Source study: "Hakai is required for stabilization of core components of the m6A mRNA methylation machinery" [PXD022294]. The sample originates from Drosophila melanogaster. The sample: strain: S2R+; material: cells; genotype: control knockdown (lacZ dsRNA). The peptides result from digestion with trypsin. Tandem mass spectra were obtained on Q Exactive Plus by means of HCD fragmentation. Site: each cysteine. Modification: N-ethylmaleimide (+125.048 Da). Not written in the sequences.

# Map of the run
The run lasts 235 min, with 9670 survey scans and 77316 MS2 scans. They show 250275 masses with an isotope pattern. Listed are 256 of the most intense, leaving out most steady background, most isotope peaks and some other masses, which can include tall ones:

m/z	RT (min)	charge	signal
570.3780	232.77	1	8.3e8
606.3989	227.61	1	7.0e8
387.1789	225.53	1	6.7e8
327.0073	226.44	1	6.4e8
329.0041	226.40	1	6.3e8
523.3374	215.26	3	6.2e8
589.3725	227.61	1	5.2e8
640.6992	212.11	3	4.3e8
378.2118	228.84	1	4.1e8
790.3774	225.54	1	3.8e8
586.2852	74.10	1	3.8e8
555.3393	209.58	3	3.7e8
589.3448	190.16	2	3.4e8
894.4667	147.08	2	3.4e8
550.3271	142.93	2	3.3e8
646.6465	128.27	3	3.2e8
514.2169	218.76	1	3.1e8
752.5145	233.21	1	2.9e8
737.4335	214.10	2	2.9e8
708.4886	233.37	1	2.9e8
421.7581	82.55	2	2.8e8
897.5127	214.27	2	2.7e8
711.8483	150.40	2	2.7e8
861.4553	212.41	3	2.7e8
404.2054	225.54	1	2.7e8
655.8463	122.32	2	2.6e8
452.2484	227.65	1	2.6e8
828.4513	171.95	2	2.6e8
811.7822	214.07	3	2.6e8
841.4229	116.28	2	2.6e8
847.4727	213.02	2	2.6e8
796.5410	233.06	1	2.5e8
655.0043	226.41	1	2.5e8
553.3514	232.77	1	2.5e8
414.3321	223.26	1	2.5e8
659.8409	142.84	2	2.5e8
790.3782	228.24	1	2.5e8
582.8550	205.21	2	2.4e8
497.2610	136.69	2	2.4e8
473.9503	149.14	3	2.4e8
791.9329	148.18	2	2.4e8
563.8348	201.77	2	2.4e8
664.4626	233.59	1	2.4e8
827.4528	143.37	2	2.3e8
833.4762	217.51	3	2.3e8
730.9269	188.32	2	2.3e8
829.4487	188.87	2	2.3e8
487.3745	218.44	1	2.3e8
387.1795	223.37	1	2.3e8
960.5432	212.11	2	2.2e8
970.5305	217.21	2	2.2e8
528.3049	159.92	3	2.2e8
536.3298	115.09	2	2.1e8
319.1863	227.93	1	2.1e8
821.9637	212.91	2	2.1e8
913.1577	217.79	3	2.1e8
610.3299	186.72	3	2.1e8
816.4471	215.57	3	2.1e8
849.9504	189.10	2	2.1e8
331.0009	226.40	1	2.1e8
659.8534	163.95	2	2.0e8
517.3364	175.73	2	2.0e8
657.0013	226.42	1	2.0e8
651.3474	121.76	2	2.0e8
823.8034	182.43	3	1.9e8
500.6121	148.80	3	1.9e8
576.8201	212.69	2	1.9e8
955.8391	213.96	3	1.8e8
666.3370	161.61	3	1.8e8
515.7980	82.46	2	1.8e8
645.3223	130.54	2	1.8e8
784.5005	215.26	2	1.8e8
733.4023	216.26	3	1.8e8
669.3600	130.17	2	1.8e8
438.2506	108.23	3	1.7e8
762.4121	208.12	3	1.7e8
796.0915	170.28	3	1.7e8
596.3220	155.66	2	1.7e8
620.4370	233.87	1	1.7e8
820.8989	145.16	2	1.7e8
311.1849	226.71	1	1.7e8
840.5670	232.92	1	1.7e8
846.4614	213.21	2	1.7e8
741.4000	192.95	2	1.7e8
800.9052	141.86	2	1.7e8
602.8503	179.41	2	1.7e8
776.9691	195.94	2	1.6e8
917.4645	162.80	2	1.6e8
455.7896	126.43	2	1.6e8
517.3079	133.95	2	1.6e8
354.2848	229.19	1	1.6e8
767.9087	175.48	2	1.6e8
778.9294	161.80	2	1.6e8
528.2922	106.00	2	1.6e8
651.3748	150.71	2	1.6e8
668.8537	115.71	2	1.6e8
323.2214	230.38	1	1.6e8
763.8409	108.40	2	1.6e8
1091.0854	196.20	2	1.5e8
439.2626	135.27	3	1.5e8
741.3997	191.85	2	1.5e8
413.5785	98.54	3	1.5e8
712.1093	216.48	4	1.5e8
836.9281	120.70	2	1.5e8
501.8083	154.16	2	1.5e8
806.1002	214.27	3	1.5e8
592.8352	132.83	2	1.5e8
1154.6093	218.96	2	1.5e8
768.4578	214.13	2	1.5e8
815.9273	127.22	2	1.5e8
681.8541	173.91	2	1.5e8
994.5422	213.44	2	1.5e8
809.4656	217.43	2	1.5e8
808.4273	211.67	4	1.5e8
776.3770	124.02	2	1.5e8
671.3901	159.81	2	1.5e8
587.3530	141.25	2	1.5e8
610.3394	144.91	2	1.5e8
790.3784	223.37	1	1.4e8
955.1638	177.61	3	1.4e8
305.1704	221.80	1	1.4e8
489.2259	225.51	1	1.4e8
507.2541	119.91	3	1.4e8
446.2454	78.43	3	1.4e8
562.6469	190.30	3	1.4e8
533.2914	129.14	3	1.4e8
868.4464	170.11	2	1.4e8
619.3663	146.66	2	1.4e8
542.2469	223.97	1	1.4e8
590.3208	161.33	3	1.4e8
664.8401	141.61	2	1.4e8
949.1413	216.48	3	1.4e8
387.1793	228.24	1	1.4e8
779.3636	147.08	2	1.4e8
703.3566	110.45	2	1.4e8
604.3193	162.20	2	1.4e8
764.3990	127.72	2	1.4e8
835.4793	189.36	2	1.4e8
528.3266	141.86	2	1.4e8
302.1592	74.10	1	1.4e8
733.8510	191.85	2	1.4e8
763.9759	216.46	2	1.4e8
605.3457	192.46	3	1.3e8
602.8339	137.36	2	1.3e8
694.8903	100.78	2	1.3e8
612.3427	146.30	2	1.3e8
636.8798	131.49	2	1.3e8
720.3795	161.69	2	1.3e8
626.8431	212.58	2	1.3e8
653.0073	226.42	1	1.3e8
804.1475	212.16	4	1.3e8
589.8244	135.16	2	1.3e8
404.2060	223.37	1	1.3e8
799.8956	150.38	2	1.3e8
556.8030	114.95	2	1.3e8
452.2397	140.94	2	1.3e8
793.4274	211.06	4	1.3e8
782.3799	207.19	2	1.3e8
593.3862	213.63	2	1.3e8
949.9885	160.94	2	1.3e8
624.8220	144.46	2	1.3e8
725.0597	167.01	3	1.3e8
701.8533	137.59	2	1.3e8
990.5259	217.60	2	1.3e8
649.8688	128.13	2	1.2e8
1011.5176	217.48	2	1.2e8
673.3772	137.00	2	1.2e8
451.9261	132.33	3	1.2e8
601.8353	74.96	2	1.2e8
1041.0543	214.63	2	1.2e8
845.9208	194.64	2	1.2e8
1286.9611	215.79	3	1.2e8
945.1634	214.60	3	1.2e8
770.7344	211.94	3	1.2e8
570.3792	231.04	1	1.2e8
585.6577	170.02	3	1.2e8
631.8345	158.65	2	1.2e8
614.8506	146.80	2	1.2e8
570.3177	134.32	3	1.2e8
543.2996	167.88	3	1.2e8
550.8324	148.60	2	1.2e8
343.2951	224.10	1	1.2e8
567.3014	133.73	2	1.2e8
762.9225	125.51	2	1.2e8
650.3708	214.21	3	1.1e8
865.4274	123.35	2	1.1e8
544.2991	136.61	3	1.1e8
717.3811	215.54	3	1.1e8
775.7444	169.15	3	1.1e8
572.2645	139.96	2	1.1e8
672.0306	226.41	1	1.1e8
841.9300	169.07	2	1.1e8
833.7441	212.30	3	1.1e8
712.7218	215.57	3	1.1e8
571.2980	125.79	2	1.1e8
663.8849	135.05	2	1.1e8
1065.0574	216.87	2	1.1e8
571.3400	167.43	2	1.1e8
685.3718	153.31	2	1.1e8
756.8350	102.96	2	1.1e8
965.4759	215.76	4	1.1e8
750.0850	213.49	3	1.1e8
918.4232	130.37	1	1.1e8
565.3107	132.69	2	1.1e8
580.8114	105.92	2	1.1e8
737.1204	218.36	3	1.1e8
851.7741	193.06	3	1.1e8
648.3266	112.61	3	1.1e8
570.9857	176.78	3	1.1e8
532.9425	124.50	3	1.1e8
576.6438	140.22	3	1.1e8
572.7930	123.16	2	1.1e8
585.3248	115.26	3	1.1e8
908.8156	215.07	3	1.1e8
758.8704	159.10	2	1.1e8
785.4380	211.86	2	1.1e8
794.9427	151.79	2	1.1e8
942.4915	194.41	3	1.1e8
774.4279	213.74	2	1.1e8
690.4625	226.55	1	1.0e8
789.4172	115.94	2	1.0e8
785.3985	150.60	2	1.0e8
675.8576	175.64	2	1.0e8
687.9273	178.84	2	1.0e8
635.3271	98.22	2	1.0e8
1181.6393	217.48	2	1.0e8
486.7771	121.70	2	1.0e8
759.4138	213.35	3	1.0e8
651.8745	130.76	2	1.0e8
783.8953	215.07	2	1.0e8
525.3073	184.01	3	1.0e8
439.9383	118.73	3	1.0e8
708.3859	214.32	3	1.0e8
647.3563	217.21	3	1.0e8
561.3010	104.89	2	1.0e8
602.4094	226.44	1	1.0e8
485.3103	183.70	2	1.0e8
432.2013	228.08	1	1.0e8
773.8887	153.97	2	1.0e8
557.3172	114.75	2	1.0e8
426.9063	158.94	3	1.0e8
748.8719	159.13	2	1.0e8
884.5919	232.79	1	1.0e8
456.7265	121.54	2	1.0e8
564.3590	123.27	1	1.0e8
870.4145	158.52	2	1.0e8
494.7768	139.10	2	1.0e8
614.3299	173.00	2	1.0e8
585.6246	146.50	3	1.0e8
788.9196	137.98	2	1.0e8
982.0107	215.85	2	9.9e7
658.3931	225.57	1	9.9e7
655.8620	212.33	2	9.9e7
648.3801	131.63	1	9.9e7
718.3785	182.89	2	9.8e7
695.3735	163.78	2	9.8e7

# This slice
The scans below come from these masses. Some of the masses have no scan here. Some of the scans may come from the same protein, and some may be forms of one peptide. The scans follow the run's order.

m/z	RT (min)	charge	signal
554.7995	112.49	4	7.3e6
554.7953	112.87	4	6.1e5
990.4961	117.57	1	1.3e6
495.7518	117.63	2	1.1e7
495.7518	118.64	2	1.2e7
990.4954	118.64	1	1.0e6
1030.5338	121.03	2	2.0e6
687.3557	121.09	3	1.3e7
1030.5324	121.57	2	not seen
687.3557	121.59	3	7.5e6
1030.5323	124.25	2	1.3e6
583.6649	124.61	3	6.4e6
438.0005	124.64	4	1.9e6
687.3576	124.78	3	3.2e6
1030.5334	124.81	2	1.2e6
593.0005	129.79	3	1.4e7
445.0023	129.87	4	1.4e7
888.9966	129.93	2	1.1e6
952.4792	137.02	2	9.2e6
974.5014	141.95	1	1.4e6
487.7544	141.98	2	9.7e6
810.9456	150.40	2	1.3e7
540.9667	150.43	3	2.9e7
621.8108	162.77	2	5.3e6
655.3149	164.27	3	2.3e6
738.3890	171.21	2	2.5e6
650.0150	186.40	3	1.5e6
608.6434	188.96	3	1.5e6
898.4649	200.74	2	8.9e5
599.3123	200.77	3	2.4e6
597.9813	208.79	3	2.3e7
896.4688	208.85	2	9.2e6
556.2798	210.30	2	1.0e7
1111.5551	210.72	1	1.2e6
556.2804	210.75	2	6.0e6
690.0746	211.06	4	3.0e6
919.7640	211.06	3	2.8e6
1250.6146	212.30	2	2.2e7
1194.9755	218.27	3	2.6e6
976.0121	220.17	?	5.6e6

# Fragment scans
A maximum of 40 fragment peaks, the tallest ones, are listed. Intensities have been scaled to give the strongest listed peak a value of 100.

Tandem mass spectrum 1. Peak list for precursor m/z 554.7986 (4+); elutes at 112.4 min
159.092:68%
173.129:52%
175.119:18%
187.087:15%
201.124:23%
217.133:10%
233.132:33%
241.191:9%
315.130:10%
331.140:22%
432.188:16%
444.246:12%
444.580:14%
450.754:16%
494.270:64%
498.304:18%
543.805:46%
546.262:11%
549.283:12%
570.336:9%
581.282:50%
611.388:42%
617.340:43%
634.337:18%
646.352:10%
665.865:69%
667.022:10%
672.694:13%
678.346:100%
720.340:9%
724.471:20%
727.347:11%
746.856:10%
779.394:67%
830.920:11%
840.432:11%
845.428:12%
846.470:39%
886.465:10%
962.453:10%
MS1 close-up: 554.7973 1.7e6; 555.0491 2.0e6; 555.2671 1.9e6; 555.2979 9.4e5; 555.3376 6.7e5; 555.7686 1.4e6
Peak annotations: y1 at 175.119, y9++ at 450.754, y10++ at 494.270, y11++ at 543.805, y12++ at 617.340, y13++ at 665.865, y13+++ at 444.246, y16++ at 830.920, y19+++ at 672.694, b2 at 201.124, b8 at 886.465, b13-H2O++ at 678.346, a2 at 173.129, y13+++ isotope at 444.580
Peptide: SLLNKDNTPFVSGSSAGPIRR, probable, 90%

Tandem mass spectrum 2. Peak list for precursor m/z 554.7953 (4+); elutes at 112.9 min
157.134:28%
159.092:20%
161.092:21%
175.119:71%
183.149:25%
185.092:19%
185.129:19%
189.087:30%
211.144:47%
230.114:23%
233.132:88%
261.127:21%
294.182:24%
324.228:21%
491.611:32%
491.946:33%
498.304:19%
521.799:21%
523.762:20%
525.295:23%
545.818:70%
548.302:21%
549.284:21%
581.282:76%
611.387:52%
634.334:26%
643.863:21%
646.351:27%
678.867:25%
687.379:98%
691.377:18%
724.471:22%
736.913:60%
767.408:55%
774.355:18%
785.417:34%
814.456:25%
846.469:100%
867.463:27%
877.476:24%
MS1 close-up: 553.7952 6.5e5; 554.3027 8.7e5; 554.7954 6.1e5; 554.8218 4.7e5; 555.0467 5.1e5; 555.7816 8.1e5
Peak annotations: y1 at 175.119, y5 at 634.334, y10++ at 581.282, b4 at 498.304, b5 at 611.387, b6 at 724.471, y10-CH4SO++ at 549.284
Peptide: RLVELITTEPSEDVPM(ox)SKR, probable, 90%

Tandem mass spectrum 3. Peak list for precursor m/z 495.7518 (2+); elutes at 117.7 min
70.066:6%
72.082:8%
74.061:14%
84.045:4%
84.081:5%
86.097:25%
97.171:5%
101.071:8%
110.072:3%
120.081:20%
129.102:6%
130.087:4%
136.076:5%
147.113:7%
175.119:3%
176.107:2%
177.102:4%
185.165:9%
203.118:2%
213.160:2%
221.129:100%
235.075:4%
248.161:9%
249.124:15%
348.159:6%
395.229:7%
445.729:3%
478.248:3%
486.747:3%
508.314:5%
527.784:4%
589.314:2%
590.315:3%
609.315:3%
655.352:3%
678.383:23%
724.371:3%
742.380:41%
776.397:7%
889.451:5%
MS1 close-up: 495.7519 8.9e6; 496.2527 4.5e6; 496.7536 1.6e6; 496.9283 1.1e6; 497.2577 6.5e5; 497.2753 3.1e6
Peak annotations: y1 at 147.113, y2 at 248.161, y3 at 395.229, y4 at 508.314, y5 at 655.352, y6 at 742.380, y7 at 889.451, b2 at 249.124, y1-H2O at 129.102, y1-NH3 at 130.087, y6-CH4SO at 678.383, y6-H2O at 724.371, a1 at 74.061, a2 at 221.129, p-H2O++ at 486.747, internal SM(ox) at 235.075, internal SM(ox)L at 348.159, imm(K-NH3) at 84.081, imm(L/I) at 86.097, imm(F) at 120.081
Peptide: TFSM(ox)LFTK, secure, 99%

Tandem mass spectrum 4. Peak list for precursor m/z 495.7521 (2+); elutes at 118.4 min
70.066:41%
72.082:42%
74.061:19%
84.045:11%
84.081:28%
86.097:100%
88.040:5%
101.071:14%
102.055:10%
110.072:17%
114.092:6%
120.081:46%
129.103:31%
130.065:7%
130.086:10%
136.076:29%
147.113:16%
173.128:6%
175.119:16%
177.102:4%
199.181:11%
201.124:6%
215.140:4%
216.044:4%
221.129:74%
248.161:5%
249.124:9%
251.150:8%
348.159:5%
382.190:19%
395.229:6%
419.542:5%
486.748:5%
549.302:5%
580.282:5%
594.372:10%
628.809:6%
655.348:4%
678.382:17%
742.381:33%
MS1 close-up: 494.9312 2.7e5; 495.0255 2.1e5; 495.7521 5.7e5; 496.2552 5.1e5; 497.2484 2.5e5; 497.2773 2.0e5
The same precursor as scan 3. Recurring here: scan 3's b2, y1, y2, y3, y5 and y6.
Peak annotations: y1 at 147.113, y2 at 248.161, y3 at 395.229, y5 at 655.348, y6 at 742.381, b2 at 249.124, y1-H2O at 129.103, y1-NH3 at 130.086, y6-CH4SO at 678.382, a1 at 74.061, a2 at 221.129, p-H2O++ at 486.748, internal SM(ox)L at 348.159, imm(K-NH3) at 84.081, imm(L/I) at 86.097, imm(F) at 120.081
Peptide: TFSM(ox)LFTK, secure, 99%

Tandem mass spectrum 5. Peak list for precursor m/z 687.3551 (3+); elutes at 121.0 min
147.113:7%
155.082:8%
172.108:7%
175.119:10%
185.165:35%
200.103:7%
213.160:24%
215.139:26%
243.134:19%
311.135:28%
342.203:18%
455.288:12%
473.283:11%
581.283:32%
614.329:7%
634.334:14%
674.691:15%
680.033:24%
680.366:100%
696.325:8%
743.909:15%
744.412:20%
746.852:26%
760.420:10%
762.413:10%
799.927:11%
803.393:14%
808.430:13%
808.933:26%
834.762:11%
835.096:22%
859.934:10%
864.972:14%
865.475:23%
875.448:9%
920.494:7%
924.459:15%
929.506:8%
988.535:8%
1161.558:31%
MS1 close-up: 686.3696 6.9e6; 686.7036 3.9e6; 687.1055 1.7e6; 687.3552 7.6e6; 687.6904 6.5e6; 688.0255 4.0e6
Relative to scan 2, the neutral mass is about 156.11 Da lighter. Shared peaks include that scan's y1, y5 and y10++. Shifted by that mass: scan 2's b4 to 342.203 (b3 here), b5 to 455.288 (b4 here).
Peak annotations: y1 at 175.119, y5 at 634.334, y10 at 1161.558, y10++ at 581.283, y12++ at 696.325, y13++ at 746.852, y14++ at 803.393, y15++ at 859.934, y16++ at 924.459, b2 at 213.160, b3 at 342.203, b4 at 455.288, y4-CH4SO at 473.283, a2 at 185.165
Peptide: LVELITTEPSEDVPM(ox)SKR, probable, 90%

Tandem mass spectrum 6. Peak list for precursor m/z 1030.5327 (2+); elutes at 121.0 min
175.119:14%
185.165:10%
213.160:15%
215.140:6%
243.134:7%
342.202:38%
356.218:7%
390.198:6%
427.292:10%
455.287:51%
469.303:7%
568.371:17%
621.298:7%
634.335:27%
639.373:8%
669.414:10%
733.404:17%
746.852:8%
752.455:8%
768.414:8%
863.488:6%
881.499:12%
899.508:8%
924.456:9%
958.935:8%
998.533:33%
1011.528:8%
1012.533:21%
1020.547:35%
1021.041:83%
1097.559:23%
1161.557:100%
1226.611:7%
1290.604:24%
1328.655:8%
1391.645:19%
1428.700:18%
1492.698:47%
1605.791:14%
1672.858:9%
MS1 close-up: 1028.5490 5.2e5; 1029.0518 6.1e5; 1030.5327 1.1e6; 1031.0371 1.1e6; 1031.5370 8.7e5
The same neutral mass as scan 5, at another charge and at about the same time. Recurring here: that scan's b2, b3, b4, y1, y5, y10, y13++ and y16++.
Peak annotations: y1 at 175.119, y5 at 634.335, y6 at 733.404, y10 at 1161.557, y11 at 1290.604, y12 at 1391.645, y13 at 1492.698, y13++ at 746.852, y14 at 1605.791, y16++ at 924.456, b2 at 213.160, b3 at 342.202, b4 at 455.287, b5 at 568.371, b6 at 669.414, b8 at 899.508, y10-CH4SO at 1097.559, y13-CH4SO at 1428.700, b7-H2O at 752.455, b8-H2O at 881.499, a2 at 185.165, a4 at 427.292, p-CH4SO++ at 998.533, internal IT at 215.140, internal EL at 243.134, internal ELI at 356.218
Peptide: LVELITTEPSEDVPM(ox)SKR, secure, 99%

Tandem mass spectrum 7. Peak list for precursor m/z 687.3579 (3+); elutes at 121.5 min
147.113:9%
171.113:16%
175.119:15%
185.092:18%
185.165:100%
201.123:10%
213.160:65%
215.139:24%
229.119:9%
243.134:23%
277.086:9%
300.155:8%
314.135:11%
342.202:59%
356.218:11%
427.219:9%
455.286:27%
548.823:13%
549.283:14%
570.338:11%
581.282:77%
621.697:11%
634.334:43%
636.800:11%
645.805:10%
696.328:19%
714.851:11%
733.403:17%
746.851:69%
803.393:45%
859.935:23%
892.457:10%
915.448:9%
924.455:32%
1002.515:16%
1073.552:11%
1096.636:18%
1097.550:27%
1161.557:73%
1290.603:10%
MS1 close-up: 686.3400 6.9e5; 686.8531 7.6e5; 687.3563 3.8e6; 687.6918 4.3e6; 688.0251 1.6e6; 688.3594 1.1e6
The same neutral mass as scan 6, at another charge and at about the same time. Shared peaks include scan 6's b4, y1, y5, y6, y10, y11, y13++ and y16++.
Peak annotations: y1 at 175.119, y5 at 634.334, y6 at 733.403, y10 at 1161.557, y10++ at 581.282, y11 at 1290.603, y11++ at 645.805, y12++ at 696.328, y13++ at 746.851, y14++ at 803.393, y15++ at 859.935, y16++ at 924.455, b2 at 213.160, b3 at 342.202, b4 at 455.286, y5-CH4SO at 570.338, y10-CH4SO++ at 549.283, y11-H2O++ at 636.800, y13-CH4SO++ at 714.851, y16-CH4SO++ at 892.457, y16-H2O++ at 915.448, a2 at 185.165, internal PS at 185.092, internal VE-CO at 201.123, internal IT at 215.139, internal VE at 229.119, internal EL at 243.134, internal EPS at 314.135, internal ELI at 356.218
Peptide: LVELITTEPSEDVPM(ox)SKR, secure, 99%

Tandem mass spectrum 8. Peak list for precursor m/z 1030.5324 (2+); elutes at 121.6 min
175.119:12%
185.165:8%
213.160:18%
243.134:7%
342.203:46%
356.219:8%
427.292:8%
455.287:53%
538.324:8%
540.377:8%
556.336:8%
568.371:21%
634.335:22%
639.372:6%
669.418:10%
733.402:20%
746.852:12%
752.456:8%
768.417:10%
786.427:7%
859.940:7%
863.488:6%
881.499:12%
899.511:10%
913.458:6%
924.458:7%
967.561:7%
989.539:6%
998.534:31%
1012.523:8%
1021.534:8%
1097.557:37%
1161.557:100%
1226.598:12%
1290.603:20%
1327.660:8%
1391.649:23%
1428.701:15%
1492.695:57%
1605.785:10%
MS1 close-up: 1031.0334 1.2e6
Same precursor as scan 6. Recurring here: that scan's y6, y10, y11, y12, y13, y13++, y14 and y16++.
Peak annotations: y1 at 175.119, y5 at 634.335, y6 at 733.402, y10 at 1161.557, y11 at 1290.603, y12 at 1391.649, y13 at 1492.695, y13++ at 746.852, y14 at 1605.785, y15++ at 859.940, y16++ at 924.458, b2 at 213.160, b3 at 342.203, b4 at 455.287, b5 at 568.371, b6 at 669.418, b8 at 899.511, b12 at 1327.660, y10-CH4SO at 1097.557, y11-CH4SO at 1226.598, y13-CH4SO at 1428.701, b7-H2O at 752.456, b8-H2O at 881.499, a2 at 185.165, a4 at 427.292, a5 at 540.377, p-CH4SO++ at 998.534, p-H2O++ at 1021.534, internal EL at 243.134, internal ELI at 356.219
Peptide: LVELITTEPSEDVPM(ox)SKR, secure, 99%

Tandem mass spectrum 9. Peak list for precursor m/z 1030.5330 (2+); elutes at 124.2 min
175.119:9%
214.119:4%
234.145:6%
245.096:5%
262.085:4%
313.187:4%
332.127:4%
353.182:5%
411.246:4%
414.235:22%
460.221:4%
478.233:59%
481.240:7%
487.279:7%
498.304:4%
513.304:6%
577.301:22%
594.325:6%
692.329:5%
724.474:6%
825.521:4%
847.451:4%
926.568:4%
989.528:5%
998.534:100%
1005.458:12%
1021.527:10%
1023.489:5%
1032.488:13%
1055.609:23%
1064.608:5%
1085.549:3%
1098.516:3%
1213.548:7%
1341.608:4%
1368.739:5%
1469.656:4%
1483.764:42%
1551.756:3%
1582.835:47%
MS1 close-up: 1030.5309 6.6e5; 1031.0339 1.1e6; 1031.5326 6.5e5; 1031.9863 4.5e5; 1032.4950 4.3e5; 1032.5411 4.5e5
Against scan 2, this peptide measures about 156.10 Da lighter. Recurring here: scan 2's b4 and b6. Moved by the same mass: that scan's y5 to 478.233 (y4 here).
Peak annotations: y2 at 234.145, y4 at 478.233, y5 at 577.301, y6 at 692.329, y9 at 1005.458, b4 at 498.304, b6 at 724.474, b7 at 825.521, b8 at 926.568, b9 at 1055.609, b12 at 1368.739, b13 at 1483.764, b14 at 1582.835, y4-CH4SO at 414.235, y4-H2O at 460.221, y5-CH4SO at 513.304, p-CH4SO++ at 998.534, p-H2O++ at 1021.527, internal PM(ox) at 245.096, internal PM(ox)S at 332.127
Peptide: RLVELITTEPSEDVPM(ox)SK, secure, 99%

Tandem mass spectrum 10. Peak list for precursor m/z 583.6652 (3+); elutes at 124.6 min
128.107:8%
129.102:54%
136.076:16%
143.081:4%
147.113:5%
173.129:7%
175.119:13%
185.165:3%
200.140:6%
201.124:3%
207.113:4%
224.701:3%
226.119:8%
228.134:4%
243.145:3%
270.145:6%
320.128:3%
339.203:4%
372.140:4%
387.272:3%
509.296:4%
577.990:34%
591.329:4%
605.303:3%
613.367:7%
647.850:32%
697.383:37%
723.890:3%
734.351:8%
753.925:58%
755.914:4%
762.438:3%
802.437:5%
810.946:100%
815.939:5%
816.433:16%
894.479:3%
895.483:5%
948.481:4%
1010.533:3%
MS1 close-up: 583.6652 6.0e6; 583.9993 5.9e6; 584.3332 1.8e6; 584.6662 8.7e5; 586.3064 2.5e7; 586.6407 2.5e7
Peak annotations: y1 at 175.119, y3 at 387.272, y5 at 613.367, y8++ at 509.296, y10++ at 647.850, y11++ at 697.383, y12++ at 753.925, y13++ at 810.946, b2 at 243.145, y13-NH3++ at 802.437, b2-NH3 at 226.119, b3-NH3 at 339.203, p-NH3+++ at 577.990, internal NL-CO at 200.140, internal NL at 228.134, imm(Y) at 136.076
Peptide: KNLVNYFTRPEVIR, secure, 99%

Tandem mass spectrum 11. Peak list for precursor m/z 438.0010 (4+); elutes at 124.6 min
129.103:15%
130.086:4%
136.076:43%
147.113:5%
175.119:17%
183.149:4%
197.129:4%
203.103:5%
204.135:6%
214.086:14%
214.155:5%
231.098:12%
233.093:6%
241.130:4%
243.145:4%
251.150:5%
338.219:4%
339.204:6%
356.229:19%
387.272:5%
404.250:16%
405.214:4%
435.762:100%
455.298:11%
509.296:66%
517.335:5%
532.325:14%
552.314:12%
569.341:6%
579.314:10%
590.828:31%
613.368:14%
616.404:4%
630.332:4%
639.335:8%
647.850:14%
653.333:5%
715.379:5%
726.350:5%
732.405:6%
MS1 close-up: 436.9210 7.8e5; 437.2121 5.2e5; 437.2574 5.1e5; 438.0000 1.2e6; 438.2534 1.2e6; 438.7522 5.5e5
Same neutral mass as scan 10, in a different charge state and at about the same time. Recurring here: that scan's b2, y1, y3, y5, y8++ and y10++.
Peak annotations: y1 at 175.119, y3 at 387.272, y5 at 613.368, y7++ at 435.762, y8++ at 509.296, y9++ at 590.828, y10++ at 647.850, b2 at 243.145, b3 at 356.229, b4 at 455.298, b5 at 569.341, b6 at 732.405, y10-NH3++ at 639.335, b3-H2O at 338.219, b3-NH3 at 339.204, b5-NH3 at 552.314, b6-NH3 at 715.379, imm(Y) at 136.076
Peptide: KNLVNYFTRPEVIR, secure, 99%

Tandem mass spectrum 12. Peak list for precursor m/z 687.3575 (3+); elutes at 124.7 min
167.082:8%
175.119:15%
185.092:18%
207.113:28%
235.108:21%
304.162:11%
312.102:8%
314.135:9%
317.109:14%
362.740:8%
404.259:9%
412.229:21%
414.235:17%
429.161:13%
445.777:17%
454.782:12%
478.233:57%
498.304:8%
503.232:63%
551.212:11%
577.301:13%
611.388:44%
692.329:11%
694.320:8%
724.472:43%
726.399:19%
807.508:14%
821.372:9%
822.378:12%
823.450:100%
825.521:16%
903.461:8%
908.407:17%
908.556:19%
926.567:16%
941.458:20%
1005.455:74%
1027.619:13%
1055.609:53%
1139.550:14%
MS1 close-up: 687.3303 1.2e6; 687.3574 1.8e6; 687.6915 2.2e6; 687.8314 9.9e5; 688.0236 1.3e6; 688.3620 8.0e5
The same neutral mass as scan 9, in a different charge state. Recurring here: that scan's b6, b7, b8, b9, y4, y5, y6 and y9.
Peak annotations: y4 at 478.233, y5 at 577.301, y6 at 692.329, y7 at 821.372, y8 at 908.407, y9 at 1005.455, y9++ at 503.232, b4 at 498.304, b5 at 611.388, b6 at 724.472, b6++ at 362.740, b7 at 825.521, b8 at 926.567, b9 at 1055.609, y4-CH4SO at 414.235, y9-CH4SO at 941.458, b7-H2O at 807.508, b7-H2O++ at 404.259, b8-H2O at 908.556, b8-H2O++ at 454.782, a9 at 1027.619, internal PS-H2O at 167.082, internal PS at 185.092, internal EPS at 314.135, internal PSED at 429.161
Peptide: RLVELITTEPSEDVPM(ox)SK, secure, 99%

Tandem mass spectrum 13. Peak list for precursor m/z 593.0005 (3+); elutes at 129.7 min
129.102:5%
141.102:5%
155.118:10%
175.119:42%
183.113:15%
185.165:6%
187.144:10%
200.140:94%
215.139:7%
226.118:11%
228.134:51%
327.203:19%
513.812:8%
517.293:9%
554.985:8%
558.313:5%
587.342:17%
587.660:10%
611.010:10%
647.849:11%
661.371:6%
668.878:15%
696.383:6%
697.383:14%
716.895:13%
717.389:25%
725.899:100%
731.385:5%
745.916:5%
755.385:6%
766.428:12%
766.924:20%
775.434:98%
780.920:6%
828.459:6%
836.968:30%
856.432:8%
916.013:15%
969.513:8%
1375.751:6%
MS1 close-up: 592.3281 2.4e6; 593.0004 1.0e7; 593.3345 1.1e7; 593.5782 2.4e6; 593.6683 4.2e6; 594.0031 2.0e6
Peak annotations: y1 at 175.119, y8++ at 513.812, y9++ at 587.342, y10++ at 668.878, y11++ at 725.899, y12++ at 775.434, y12+++ at 517.293, y13+++ at 554.985, b2 at 228.134, b3 at 327.203, y11-H2O++ at 716.895, y11-NH3++ at 717.389, y12-H2O++ at 766.428, y12-NH3++ at 766.924, a2 at 200.140
Peptide: NLVNYFTRPEVIRR, probable, 90%

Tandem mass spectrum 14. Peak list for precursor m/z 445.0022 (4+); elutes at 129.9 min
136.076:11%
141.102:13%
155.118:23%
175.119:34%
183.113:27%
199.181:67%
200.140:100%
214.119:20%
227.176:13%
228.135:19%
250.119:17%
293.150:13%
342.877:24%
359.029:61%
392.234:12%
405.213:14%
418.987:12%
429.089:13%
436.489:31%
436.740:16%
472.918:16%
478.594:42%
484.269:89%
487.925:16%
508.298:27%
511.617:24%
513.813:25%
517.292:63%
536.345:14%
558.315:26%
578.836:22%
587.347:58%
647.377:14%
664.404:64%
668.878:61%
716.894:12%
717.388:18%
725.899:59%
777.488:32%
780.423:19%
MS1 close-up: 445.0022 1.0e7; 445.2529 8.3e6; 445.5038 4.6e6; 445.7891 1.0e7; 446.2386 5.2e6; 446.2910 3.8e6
Same neutral mass as scan 13, in a different charge state and at about the same time. The peaks in common include that scan's b2, y1, y8++, y9++, y10++, y11++ and y12+++.
Peak annotations: y1 at 175.119, y8++ at 513.813, y8+++ at 342.877, y9++ at 587.347, y10++ at 668.878, y11++ at 725.899, y11+++ at 484.269, y12+++ at 517.292, b2 at 228.135, y9-NH3++ at 578.836, y11-H2O++ at 716.894, y11-NH3++ at 717.388, a2 at 200.140, internal VN at 214.119, imm(Y) at 136.076
Peptide: NLVNYFTRPEVIRR, probable, 90%

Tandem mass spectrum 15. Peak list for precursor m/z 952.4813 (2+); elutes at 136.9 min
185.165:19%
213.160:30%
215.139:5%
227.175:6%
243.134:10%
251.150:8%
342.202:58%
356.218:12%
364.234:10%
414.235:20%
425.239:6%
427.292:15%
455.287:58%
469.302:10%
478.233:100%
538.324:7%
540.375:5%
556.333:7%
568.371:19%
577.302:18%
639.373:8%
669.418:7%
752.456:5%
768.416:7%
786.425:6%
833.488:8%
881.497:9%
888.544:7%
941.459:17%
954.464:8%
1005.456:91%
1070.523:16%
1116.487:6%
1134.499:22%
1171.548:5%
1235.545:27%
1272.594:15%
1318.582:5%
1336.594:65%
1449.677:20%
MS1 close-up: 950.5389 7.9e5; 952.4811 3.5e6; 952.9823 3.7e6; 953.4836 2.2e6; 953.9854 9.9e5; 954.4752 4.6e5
Compared with scan 5, the neutral mass is about 156.10 Da lighter. The peaks in common include scan 5's b2, b3 and b4. Shifted by that mass: that scan's y5 to 478.233 (y4 here), y10 to 1005.456 (y9 here).
Peak annotations: y4 at 478.233, y5 at 577.302, y9 at 1005.456, y10 at 1134.499, y11 at 1235.545, y12 at 1336.594, y13 at 1449.677, b2 at 213.160, b3 at 342.202, b4 at 455.287, b5 at 568.371, b6 at 669.418, y4-CH4SO at 414.235, y9-CH4SO at 941.459, y10-H2O at 1116.487, y11-CH4SO at 1171.548, y12-CH4SO at 1272.594, y12-H2O at 1318.582, b7-H2O at 752.456, b8-H2O at 881.497, a2 at 185.165, a4 at 427.292, a5 at 540.375, internal IT at 215.139, internal LI at 227.175, internal EL at 243.134, internal ELI at 356.218
Peptide: LVELITTEPSEDVPM(ox)SK, secure, 99%

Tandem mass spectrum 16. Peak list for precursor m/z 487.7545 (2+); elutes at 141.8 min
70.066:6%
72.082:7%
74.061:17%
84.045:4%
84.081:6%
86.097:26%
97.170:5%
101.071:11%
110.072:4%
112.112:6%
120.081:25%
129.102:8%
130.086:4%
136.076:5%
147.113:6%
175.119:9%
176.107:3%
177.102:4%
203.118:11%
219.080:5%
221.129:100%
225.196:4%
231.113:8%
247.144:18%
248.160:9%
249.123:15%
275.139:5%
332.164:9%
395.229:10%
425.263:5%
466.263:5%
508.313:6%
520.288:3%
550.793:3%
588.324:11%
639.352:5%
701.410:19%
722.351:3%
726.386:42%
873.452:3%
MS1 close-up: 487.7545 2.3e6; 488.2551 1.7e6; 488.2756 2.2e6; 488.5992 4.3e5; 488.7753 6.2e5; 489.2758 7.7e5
Against scan 3, this peptide measures about 15.99 Da lighter. Shared peaks include that scan's b2, y1, y2, y3 and y4. Moved by the same mass: that scan's y5 to 639.352, y6 to 726.386, y7 to 873.452.
Peak annotations: y1 at 147.113, y2 at 248.160, y3 at 395.229, y4 at 508.313, y5 at 639.352, y6 at 726.386, y7 at 873.452, b2 at 249.123, y1-H2O at 129.102, y1-NH3 at 130.086, b2-H2O at 231.113, a1 at 74.061, a2 at 221.129, internal SM at 219.080, internal SML at 332.164, imm(K-NH3) at 84.081, imm(L/I) at 86.097, imm(F) at 120.081
Peptide: TFSMLFTK, secure, 99%

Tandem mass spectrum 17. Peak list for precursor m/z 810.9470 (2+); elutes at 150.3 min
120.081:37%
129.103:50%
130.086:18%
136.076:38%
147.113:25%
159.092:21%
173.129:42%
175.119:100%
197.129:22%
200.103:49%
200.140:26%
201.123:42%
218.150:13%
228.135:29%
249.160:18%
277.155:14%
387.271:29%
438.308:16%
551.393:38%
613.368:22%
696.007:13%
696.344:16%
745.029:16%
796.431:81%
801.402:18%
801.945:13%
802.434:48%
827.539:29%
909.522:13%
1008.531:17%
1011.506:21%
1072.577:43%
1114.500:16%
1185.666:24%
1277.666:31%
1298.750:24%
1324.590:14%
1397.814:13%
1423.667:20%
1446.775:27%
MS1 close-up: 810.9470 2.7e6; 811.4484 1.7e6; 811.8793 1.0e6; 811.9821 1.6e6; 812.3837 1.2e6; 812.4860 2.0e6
Relative to scan 10, the neutral mass is about 128.09 Da lighter. The peaks in common include scan 10's y1, y3 and y5.
Peak annotations: y1 at 175.119, y3 at 387.271, y5 at 613.368, b2 at 228.135, b8 at 1008.531, b12 at 1446.775, y10-NH3 at 1277.666, a2 at 200.140, p-H2O++ at 801.945, p-NH3++ at 802.434, imm(F) at 120.081, imm(Y) at 136.076
Peptide: NLVNYFTRPEVIR, probable, 90%

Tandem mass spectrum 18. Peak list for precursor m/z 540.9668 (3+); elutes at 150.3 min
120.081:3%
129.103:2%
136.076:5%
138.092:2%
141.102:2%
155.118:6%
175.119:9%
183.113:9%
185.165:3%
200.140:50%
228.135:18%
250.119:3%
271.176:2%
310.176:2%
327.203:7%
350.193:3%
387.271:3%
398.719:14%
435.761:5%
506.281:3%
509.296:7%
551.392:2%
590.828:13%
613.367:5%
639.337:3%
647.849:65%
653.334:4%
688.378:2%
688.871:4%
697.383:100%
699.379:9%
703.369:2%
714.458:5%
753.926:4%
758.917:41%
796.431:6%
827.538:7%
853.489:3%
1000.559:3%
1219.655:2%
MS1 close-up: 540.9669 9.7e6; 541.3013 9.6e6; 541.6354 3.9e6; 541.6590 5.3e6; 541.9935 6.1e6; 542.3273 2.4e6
Same neutral mass as scan 17, at another charge and at about the same time. The peaks in common include scan 17's b2, y1, y3 and y5.
Peak annotations: y1 at 175.119, y3 at 387.271, y5 at 613.367, y7++ at 435.761, y8++ at 509.296, y9++ at 590.828, y10++ at 647.849, y11++ at 697.383, y12++ at 753.926, b2 at 228.135, b3 at 327.203, y2-NH3 at 271.176, y7-NH3 at 853.489, y8-NH3 at 1000.559, y10-NH3++ at 639.337, y11-H2O++ at 688.378, y11-NH3++ at 688.871, b3-NH3 at 310.176, a2 at 200.140, imm(F) at 120.081, imm(Y) at 136.076
Peptide: NLVNYFTRPEVIR, secure, 99%
Apparently also in the isolation window: KPVLIYLPPNAELR (3+, m/z 541.66): b5 at 551.392, y6 at 699.379, b6 at 714.458, y7 at 796.431, b7 at 827.538

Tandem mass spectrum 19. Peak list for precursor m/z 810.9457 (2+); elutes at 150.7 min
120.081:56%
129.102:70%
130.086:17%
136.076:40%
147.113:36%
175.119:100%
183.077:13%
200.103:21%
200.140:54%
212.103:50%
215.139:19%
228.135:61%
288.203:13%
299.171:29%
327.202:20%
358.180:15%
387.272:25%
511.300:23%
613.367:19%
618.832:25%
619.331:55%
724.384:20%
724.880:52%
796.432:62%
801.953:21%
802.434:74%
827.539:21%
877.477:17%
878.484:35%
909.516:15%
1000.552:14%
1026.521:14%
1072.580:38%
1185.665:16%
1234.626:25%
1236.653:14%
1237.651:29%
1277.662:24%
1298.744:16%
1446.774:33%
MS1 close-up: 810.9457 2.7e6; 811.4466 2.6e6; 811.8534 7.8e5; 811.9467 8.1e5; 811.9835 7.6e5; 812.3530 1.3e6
Same neutral mass as scan 18, in a different charge state and at about the same time. The peaks in common include that scan's b2, b3, y1, y3 and y5.
Peak annotations: y1 at 175.119, y2 at 288.203, y3 at 387.272, y5 at 613.367, b2 at 228.135, b3 at 327.202, b10 at 1234.626, b12 at 1446.774, y8-NH3 at 1000.552, y10-NH3 at 1277.662, a2 at 200.140, p-NH3++ at 802.434, imm(F) at 120.081, imm(Y) at 136.076
Peptide: NLVNYFTRPEVIR, secure, 99%

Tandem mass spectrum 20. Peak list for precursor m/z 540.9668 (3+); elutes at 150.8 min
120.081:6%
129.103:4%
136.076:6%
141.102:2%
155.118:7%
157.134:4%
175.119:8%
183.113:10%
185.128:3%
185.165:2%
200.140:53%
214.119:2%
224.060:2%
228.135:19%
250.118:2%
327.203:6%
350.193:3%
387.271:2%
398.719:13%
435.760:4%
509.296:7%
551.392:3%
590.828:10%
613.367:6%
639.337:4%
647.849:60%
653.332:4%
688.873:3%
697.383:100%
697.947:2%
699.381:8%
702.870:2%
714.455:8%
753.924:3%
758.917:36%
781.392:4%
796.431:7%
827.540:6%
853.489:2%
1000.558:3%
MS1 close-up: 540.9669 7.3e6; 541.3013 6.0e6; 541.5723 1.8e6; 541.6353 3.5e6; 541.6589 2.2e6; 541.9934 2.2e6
Same precursor as scan 18 and at about the same time. Shared peaks include scan 18's y3, y5, y7++, y8++, y9++, y10++, y11++ and y12++.
Peak annotations: y1 at 175.119, y3 at 387.271, y5 at 613.367, y7++ at 435.760, y8++ at 509.296, y9++ at 590.828, y10++ at 647.849, y11++ at 697.383, y12++ at 753.924, b2 at 228.135, b3 at 327.203, y7-NH3 at 853.489, y8-NH3 at 1000.558, y10-NH3++ at 639.337, y11-NH3++ at 688.873, a2 at 200.140, internal VN at 214.119, imm(F) at 120.081, imm(Y) at 136.076
Peptide: NLVNYFTRPEVIR, secure, 99%
Apparently also in the isolation window: KPVLIYLPPNAELR (3+, m/z 541.66): b5 at 551.392, y6 at 699.381, b6 at 714.455, y7 at 796.431, b7 at 827.540

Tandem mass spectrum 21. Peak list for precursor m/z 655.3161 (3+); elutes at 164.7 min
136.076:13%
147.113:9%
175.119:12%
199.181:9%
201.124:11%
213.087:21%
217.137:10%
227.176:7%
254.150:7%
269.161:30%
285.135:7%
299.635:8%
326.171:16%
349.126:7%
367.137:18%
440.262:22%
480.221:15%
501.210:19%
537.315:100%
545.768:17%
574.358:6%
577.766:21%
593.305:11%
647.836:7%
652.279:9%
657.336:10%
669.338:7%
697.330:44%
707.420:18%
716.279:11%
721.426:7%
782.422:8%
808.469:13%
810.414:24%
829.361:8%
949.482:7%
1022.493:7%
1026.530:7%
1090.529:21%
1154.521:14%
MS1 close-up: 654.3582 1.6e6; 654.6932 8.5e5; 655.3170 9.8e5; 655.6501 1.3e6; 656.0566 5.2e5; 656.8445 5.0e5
Peak annotations: y1 at 147.113, y5 at 716.279, y6 at 829.361, y9 at 1154.521, y9++ at 577.766, b2 at 285.135, b4 at 501.210, b5++ at 299.635, b6 at 697.330, b7 at 810.414, b9 at 1022.493, y5-CH4SO at 652.279, y9-CH4SO at 1090.529, y9-CH4SO++ at 545.768, a6 at 669.338, a7 at 782.422, internal IPD at 326.171
Peptide: HFDTPVIPDLIMQM(diox)M(ox)K, outside chance, 35%; HFDTPVIPDLIM(ox)QM(diox)MK, outside chance, 30%; HFDTPVIPDLIM(ox)QMM(diox)K, outside chance, 25%

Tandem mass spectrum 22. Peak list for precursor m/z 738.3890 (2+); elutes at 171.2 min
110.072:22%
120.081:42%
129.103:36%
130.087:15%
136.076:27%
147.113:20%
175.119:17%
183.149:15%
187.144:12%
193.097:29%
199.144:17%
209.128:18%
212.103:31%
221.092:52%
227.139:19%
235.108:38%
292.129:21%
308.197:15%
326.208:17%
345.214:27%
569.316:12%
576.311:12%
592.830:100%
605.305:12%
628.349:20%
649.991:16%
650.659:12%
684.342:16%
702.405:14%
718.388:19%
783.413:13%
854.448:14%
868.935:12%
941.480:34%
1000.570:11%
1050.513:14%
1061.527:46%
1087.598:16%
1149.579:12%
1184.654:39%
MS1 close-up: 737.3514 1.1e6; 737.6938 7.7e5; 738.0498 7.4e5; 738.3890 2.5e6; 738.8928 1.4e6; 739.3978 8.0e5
Peak annotations: y1 at 147.113, y6 at 702.405, y9 at 1000.570, y10 at 1087.598, y11 at 1184.654, y11++ at 592.830, y12++ at 628.349, b2 at 221.092, b3 at 292.129, y1-H2O at 129.103, y1-NH3 at 130.087, a2 at 193.097, imm(Y) at 136.076
Peptide: GYAPSANIEALLEK, probable, 90%

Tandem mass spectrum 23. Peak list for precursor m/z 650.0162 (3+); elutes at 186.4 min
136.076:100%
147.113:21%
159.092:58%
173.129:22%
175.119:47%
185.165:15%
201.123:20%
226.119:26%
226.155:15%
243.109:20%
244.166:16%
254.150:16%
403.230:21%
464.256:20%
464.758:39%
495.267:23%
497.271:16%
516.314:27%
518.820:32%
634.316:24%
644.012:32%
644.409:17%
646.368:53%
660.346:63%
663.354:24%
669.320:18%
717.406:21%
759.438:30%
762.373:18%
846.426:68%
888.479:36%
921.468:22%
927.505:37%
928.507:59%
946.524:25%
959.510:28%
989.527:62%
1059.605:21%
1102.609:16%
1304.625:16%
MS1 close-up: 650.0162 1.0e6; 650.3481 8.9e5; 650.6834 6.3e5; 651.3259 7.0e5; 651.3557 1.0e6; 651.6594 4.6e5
Peak annotations: y1 at 175.119, y3 at 403.230, y4 at 516.314, y5 at 644.409, y6 at 759.438, y7 at 888.479, y8 at 989.527, y8++ at 495.267, y9 at 1102.609, b5 at 660.346, b6 at 846.426, b7 at 959.510, b10 at 1304.625, p-H2O+++ at 644.012, imm(W) at 159.092
Peptide: RNLFEWLTEDKIVER, secure, 99%

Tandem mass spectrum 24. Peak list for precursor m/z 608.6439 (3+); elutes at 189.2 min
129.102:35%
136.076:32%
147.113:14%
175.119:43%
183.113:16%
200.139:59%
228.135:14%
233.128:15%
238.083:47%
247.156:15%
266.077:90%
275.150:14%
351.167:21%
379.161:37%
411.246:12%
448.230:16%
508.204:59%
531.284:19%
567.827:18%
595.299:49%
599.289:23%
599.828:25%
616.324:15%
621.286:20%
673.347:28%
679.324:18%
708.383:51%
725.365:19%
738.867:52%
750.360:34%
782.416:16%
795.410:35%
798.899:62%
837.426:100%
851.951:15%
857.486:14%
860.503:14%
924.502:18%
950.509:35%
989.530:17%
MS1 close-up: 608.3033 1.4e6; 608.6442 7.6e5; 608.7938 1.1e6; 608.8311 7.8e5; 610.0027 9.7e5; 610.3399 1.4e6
Peak annotations: y1 at 175.119, y8 at 989.530, y11++ at 725.365, y12++ at 798.899, b2 at 228.135, a2 at 200.139
Peptide: NLFEW(diox)LTEDKIVER, uncertain, 40%

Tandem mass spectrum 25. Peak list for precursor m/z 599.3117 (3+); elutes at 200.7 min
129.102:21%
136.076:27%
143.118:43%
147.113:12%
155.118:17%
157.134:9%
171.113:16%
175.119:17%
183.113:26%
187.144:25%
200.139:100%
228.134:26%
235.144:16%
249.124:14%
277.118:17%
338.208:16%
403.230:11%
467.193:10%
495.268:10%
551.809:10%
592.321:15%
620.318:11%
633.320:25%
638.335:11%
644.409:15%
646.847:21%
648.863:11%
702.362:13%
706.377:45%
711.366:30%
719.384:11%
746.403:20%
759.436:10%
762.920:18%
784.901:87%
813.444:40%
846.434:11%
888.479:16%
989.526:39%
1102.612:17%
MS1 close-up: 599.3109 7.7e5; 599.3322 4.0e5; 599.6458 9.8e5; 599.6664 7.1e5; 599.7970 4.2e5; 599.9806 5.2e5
Compared with scan 23, this peptide measures about 152.11 Da lighter. Recurring here: that scan's y1, y3, y5, y6, y7, y8, y8++ and y9.
Peak annotations: y1 at 175.119, y3 at 403.230, y5 at 644.409, y6 at 759.436, y7 at 888.479, y8 at 989.526, y8++ at 495.268, y9 at 1102.612, y9++ at 551.809, y10++ at 646.847, y11++ at 711.366, y12++ at 784.901, b2 at 228.134, y10-NH3++ at 638.335, y11-H2O++ at 702.362, a2 at 200.139, internal FE-CO at 249.124, internal FE at 277.118, internal FEW(kyn) at 467.193
Peptide: NLFEW(kyn)LTEDKIVER, probable, 90%

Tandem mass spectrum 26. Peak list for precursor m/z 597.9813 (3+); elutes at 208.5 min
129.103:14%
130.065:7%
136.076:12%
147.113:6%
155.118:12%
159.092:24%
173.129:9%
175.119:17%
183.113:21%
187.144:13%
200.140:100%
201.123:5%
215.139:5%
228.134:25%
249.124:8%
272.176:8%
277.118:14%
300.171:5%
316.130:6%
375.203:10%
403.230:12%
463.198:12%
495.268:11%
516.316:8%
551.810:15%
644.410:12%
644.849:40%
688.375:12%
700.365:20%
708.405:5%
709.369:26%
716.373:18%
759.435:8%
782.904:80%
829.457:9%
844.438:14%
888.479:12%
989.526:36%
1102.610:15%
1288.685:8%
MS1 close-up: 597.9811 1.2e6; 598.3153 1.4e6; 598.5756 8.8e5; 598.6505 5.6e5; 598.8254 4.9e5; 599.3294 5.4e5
Compared with scan 25, this peptide measures about 3.99 Da lighter. Recurring here: that scan's y3, y5, y6, y7, y8, y8++, y9 and y9++. Moved by the same mass, divided by the ion's charge: scan 25's y10++ to 644.849, y11++ to 709.369, y12++ to 782.904.
Peak annotations: y1 at 175.119, y3 at 403.230, y4 at 516.316, y5 at 644.410, y6 at 759.435, y7 at 888.479, y8 at 989.526, y8++ at 495.268, y9 at 1102.610, y9++ at 551.810, y10 at 1288.685, y10++ at 644.849, y11++ at 709.369, y12++ at 782.904, b2 at 228.134, b3 at 375.203, y11-H2O++ at 700.365, a2 at 200.140, internal LT-CO at 187.144, internal LT at 215.139, internal FE-CO at 249.124, internal WL-CO at 272.176, internal FE at 277.118, internal WL at 300.171, internal EW at 316.130, internal FEW at 463.198, imm(W) at 159.092
Peptide: NLFEWLTEDKIVER, secure, 99%

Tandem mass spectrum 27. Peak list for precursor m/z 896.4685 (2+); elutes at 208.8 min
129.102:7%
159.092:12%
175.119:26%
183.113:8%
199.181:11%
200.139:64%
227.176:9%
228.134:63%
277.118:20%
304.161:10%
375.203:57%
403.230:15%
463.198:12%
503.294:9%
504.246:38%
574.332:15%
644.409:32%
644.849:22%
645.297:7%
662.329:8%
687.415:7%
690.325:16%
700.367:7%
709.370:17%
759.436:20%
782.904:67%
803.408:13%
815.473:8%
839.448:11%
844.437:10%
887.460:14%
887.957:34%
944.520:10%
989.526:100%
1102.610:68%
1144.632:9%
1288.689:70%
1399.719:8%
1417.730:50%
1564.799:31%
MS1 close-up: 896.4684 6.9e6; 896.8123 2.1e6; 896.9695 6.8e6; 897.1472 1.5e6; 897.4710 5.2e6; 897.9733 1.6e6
Same neutral mass as scan 26, at another charge and at about the same time. Recurring here: scan 26's y5, y6, y8, y9, y10, y10++, y11++ and y12++.
Peak annotations: y1 at 175.119, y2 at 304.161, y3 at 403.230, y5 at 644.409, y6 at 759.436, y8 at 989.526, y9 at 1102.610, y10 at 1288.689, y10++ at 644.849, y11 at 1417.730, y11++ at 709.370, y12 at 1564.799, y12++ at 782.904, y13++ at 839.448, b2 at 228.134, b3 at 375.203, b4 at 504.246, b5 at 690.325, b6 at 803.408, y11-H2O at 1399.719, y11-H2O++ at 700.367, a2 at 200.139, a5 at 662.329, p-H2O++ at 887.460, p-NH3++ at 887.957, internal FE at 277.118, internal FEW at 463.198, imm(W) at 159.092
Peptide: NLFEWLTEDKIVER, secure, 99%

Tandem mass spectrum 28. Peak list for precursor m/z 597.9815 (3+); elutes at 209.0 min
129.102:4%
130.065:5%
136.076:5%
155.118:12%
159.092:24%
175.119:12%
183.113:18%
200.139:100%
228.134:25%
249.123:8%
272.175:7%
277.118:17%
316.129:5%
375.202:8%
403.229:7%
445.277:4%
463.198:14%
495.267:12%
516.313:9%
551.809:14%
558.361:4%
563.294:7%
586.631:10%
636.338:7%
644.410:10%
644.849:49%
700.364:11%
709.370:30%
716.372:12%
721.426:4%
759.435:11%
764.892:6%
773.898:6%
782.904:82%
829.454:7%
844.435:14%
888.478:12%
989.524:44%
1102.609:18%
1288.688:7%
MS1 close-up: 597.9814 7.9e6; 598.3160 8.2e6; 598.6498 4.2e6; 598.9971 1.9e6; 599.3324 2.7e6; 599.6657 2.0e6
The same neutral mass as scan 27, at another charge and at about the same time. Recurring here: that scan's y5, y6, y8, y9, y10, y10++, y11++ and y12++.
Peak annotations: y1 at 175.119, y3 at 403.229, y4 at 516.313, y5 at 644.410, y6 at 759.435, y7 at 888.478, y8 at 989.524, y8++ at 495.267, y9 at 1102.609, y9++ at 551.809, y10 at 1288.688, y10++ at 644.849, y11++ at 709.370, y12++ at 782.904, b2 at 228.134, b3 at 375.202, y10-NH3++ at 636.338, y11-H2O++ at 700.364, y12-H2O++ at 773.898, a2 at 200.139, internal FE-CO at 249.123, internal FE at 277.118, internal EW at 316.129, internal FEW at 463.198, imm(W) at 159.092
Peptide: NLFEWLTEDKIVER, secure, 99%

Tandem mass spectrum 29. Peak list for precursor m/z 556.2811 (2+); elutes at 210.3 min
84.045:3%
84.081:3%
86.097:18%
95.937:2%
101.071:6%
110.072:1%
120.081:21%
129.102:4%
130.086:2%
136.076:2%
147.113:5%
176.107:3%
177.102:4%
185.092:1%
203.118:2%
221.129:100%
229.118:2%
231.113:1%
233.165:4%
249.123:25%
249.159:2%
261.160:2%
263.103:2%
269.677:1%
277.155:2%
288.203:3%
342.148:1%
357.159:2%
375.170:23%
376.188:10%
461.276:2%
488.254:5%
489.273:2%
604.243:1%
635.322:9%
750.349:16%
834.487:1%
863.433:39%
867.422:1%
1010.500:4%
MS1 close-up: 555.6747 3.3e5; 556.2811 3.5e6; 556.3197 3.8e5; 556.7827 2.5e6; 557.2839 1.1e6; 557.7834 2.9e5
Peak annotations: y1 at 147.113, y2 at 375.170, y3 at 488.254, y4 at 635.322, y5 at 750.349, y6 at 863.433, y7 at 1010.500, b2 at 249.123, y1-H2O at 129.102, y1-NH3 at 130.086, y2-H2O at 357.159, b2-H2O at 231.113, a2 at 221.129, internal LD at 229.118, internal FL-CO at 233.165, internal FL at 261.160, internal DF at 263.103, internal IC at 342.148, internal FLD at 376.188, internal LDFI at 489.273, internal DFIC at 604.243, imm(K-NH3) at 84.081, imm(L/I) at 86.097, imm(F) at 120.081
Peptide: TFLDFICK, probable, 90%

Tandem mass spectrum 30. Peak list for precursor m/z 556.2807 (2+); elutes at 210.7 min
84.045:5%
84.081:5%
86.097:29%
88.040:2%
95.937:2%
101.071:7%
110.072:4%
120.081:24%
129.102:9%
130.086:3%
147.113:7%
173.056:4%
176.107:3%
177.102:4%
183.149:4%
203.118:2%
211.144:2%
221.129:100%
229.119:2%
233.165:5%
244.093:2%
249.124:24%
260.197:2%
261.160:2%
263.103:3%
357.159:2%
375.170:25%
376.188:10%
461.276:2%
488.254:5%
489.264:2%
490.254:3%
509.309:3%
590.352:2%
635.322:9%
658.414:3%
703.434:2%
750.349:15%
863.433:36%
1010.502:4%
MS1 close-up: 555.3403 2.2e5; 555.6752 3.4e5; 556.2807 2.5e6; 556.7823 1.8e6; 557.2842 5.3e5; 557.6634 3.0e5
The same precursor as scan 29 and at about the same time. The peaks in common include that scan's b2, y1, y2, y3, y4, y5, y6 and y7.
Peak annotations: y1 at 147.113, y2 at 375.170, y3 at 488.254, y4 at 635.322, y5 at 750.349, y6 at 863.433, y7 at 1010.502, b2 at 249.124, y1-H2O at 129.102, y1-NH3 at 130.086, y2-H2O at 357.159, a2 at 221.129, internal LD at 229.119, internal FL-CO at 233.165, internal FL at 261.160, internal DF at 263.103, internal FLD at 376.188, imm(K-NH3) at 84.081, imm(L/I) at 86.097, imm(D) at 88.040, imm(F) at 120.081
Peptide: TFLDFICK, secure, 99%

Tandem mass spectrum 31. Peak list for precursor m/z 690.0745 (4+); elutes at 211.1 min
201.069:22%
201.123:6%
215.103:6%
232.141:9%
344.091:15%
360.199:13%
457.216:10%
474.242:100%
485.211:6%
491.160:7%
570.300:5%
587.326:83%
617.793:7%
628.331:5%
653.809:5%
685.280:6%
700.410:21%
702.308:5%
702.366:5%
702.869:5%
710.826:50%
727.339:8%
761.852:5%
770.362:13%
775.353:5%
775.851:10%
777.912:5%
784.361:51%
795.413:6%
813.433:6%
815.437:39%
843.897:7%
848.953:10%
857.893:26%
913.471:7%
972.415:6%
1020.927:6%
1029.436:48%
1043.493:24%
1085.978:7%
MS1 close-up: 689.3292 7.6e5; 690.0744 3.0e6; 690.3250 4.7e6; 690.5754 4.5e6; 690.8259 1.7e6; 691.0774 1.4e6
Peak annotations: y2 at 232.141, y3 at 360.199, y4 at 474.242, y5 at 587.326, y6 at 700.410, y7 at 815.437, y8 at 1043.493, b6 at 685.280, b11++ at 617.793, b13++ at 710.826, b14++ at 784.361, b15++ at 857.893, b17++ at 1029.436, b18++ at 1085.978, y4-NH3 at 457.216, y5-NH3 at 570.300, b13-NH3++ at 702.308, b14-H2O++ at 775.353, b14-NH3++ at 775.851, b17-NH3++ at 1020.927, internal CD at 344.091, internal FCD at 491.160
Peptide: NPQETDKHANVADFFCDLINQGR, secure, 99%

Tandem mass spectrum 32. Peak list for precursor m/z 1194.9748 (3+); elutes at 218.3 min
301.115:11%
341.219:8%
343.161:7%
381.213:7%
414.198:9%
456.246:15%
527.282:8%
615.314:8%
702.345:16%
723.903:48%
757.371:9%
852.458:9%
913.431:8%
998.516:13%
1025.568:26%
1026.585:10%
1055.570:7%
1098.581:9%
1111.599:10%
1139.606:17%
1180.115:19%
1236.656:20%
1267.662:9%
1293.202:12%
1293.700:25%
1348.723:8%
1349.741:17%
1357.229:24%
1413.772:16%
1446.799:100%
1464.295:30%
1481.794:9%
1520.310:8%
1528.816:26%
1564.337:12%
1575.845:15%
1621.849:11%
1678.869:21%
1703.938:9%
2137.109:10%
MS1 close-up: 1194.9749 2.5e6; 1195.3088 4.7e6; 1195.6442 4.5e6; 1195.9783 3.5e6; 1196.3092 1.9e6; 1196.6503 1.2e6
Peak annotations: y3 at 381.213, y5 at 615.314, y6 at 702.345, y9 at 1025.568, y10 at 1139.606, y12 at 1349.741, y13 at 1446.799, y13++ at 723.903, y14 at 1575.845, y15 at 1703.938, y19++ at 1098.581, y20++ at 1180.115, y21++ at 1236.656, y22++ at 1293.202, y23++ at 1357.229, y24++ at 1413.772, y25++ at 1464.295, y26++ at 1528.816, y27++ at 1564.337, y28++ at 1621.849, y29++ at 1678.869, b3 at 341.219, b4 at 456.246, b5 at 527.282, b7 at 757.371, b9 at 998.516, b10 at 1111.599, b18 at 2137.109, y6-NH3++ at 343.161, y23-NH3++ at 1348.723, y26-NH3++ at 1520.310, internal NDA at 301.115, internal LNDA at 414.198, y22++ isotope at 1293.700
Peptide: LLNDAETLQLLYSYLEKEPPLNPLLSSFFSK, secure, 99%

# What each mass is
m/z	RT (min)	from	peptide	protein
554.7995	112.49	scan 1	SLLNKDNTPFVSGSSAGPIRR	-
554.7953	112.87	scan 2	RLVELITTEPSEDVPM(ox)SKR	fmt
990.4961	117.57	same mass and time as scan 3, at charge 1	TFSM(ox)LFTK	fmt
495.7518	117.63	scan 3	TFSM(ox)LFTK	fmt
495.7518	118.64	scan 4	TFSM(ox)LFTK	fmt
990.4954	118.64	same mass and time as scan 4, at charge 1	TFSM(ox)LFTK	fmt
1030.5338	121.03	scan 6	LVELITTEPSEDVPM(ox)SKR	fmt
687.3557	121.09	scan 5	LVELITTEPSEDVPM(ox)SKR	fmt
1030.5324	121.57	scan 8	LVELITTEPSEDVPM(ox)SKR	fmt
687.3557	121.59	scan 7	LVELITTEPSEDVPM(ox)SKR	fmt
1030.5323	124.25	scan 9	RLVELITTEPSEDVPM(ox)SK	fmt
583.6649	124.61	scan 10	KNLVNYFTRPEVIR	fmt
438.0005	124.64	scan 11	KNLVNYFTRPEVIR	fmt
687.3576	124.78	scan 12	RLVELITTEPSEDVPM(ox)SK	fmt
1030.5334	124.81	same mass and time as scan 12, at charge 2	RLVELITTEPSEDVPM(ox)SK	fmt
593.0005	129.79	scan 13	NLVNYFTRPEVIRR	fmt
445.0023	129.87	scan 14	NLVNYFTRPEVIRR	fmt
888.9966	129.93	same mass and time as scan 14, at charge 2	NLVNYFTRPEVIRR	fmt
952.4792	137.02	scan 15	LVELITTEPSEDVPM(ox)SK	fmt
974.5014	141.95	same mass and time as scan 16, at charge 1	TFSMLFTK	fmt
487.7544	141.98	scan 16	TFSMLFTK	fmt
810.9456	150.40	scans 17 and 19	NLVNYFTRPEVIR	fmt
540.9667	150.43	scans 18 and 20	NLVNYFTRPEVIR	fmt
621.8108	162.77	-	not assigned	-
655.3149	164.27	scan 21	HFDTPVIPDLIMQM(diox)M(ox)K (site uncertain)	fmt
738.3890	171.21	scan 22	GYAPSANIEALLEK	fmt
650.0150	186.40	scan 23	RNLFEWLTEDKIVER	fmt
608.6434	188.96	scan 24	NLFEW(diox)LTEDKIVER (only a guess)	fmt, if the peptide is right
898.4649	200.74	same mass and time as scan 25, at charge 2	NLFEW(kyn)LTEDKIVER	fmt
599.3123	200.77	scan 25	NLFEW(kyn)LTEDKIVER	fmt
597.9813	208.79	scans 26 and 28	NLFEWLTEDKIVER	fmt
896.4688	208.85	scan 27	NLFEWLTEDKIVER	fmt
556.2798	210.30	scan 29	TFLDFICK	fmt
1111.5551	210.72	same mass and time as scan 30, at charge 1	TFLDFICK	fmt
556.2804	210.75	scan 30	TFLDFICK	fmt
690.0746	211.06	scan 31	NPQETDKHANVADFFCDLINQGR	fmt
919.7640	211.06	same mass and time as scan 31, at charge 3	NPQETDKHANVADFFCDLINQGR	fmt
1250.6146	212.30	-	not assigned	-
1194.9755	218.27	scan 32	LLNDAETLQLLYSYLEKEPPLNPLLSSFFSK	fmt
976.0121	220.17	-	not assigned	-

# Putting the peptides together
- Scans 2, 3, 4, 5, 6, 7, 8, 9, 10, 11, 12, 13, 14, 15, 16, 17, 18, 19, 20, 21, 22, 23, 25, 26, 27, 28, 29, 30, 31 and 32: 15 peptides of SD02803p (fmt, Q95R81). These scans cover residues 6-19, 42-74, 96-134, 159-182, 191-205 and 212-234 of its 987 residues. Scan 24 may belong here too.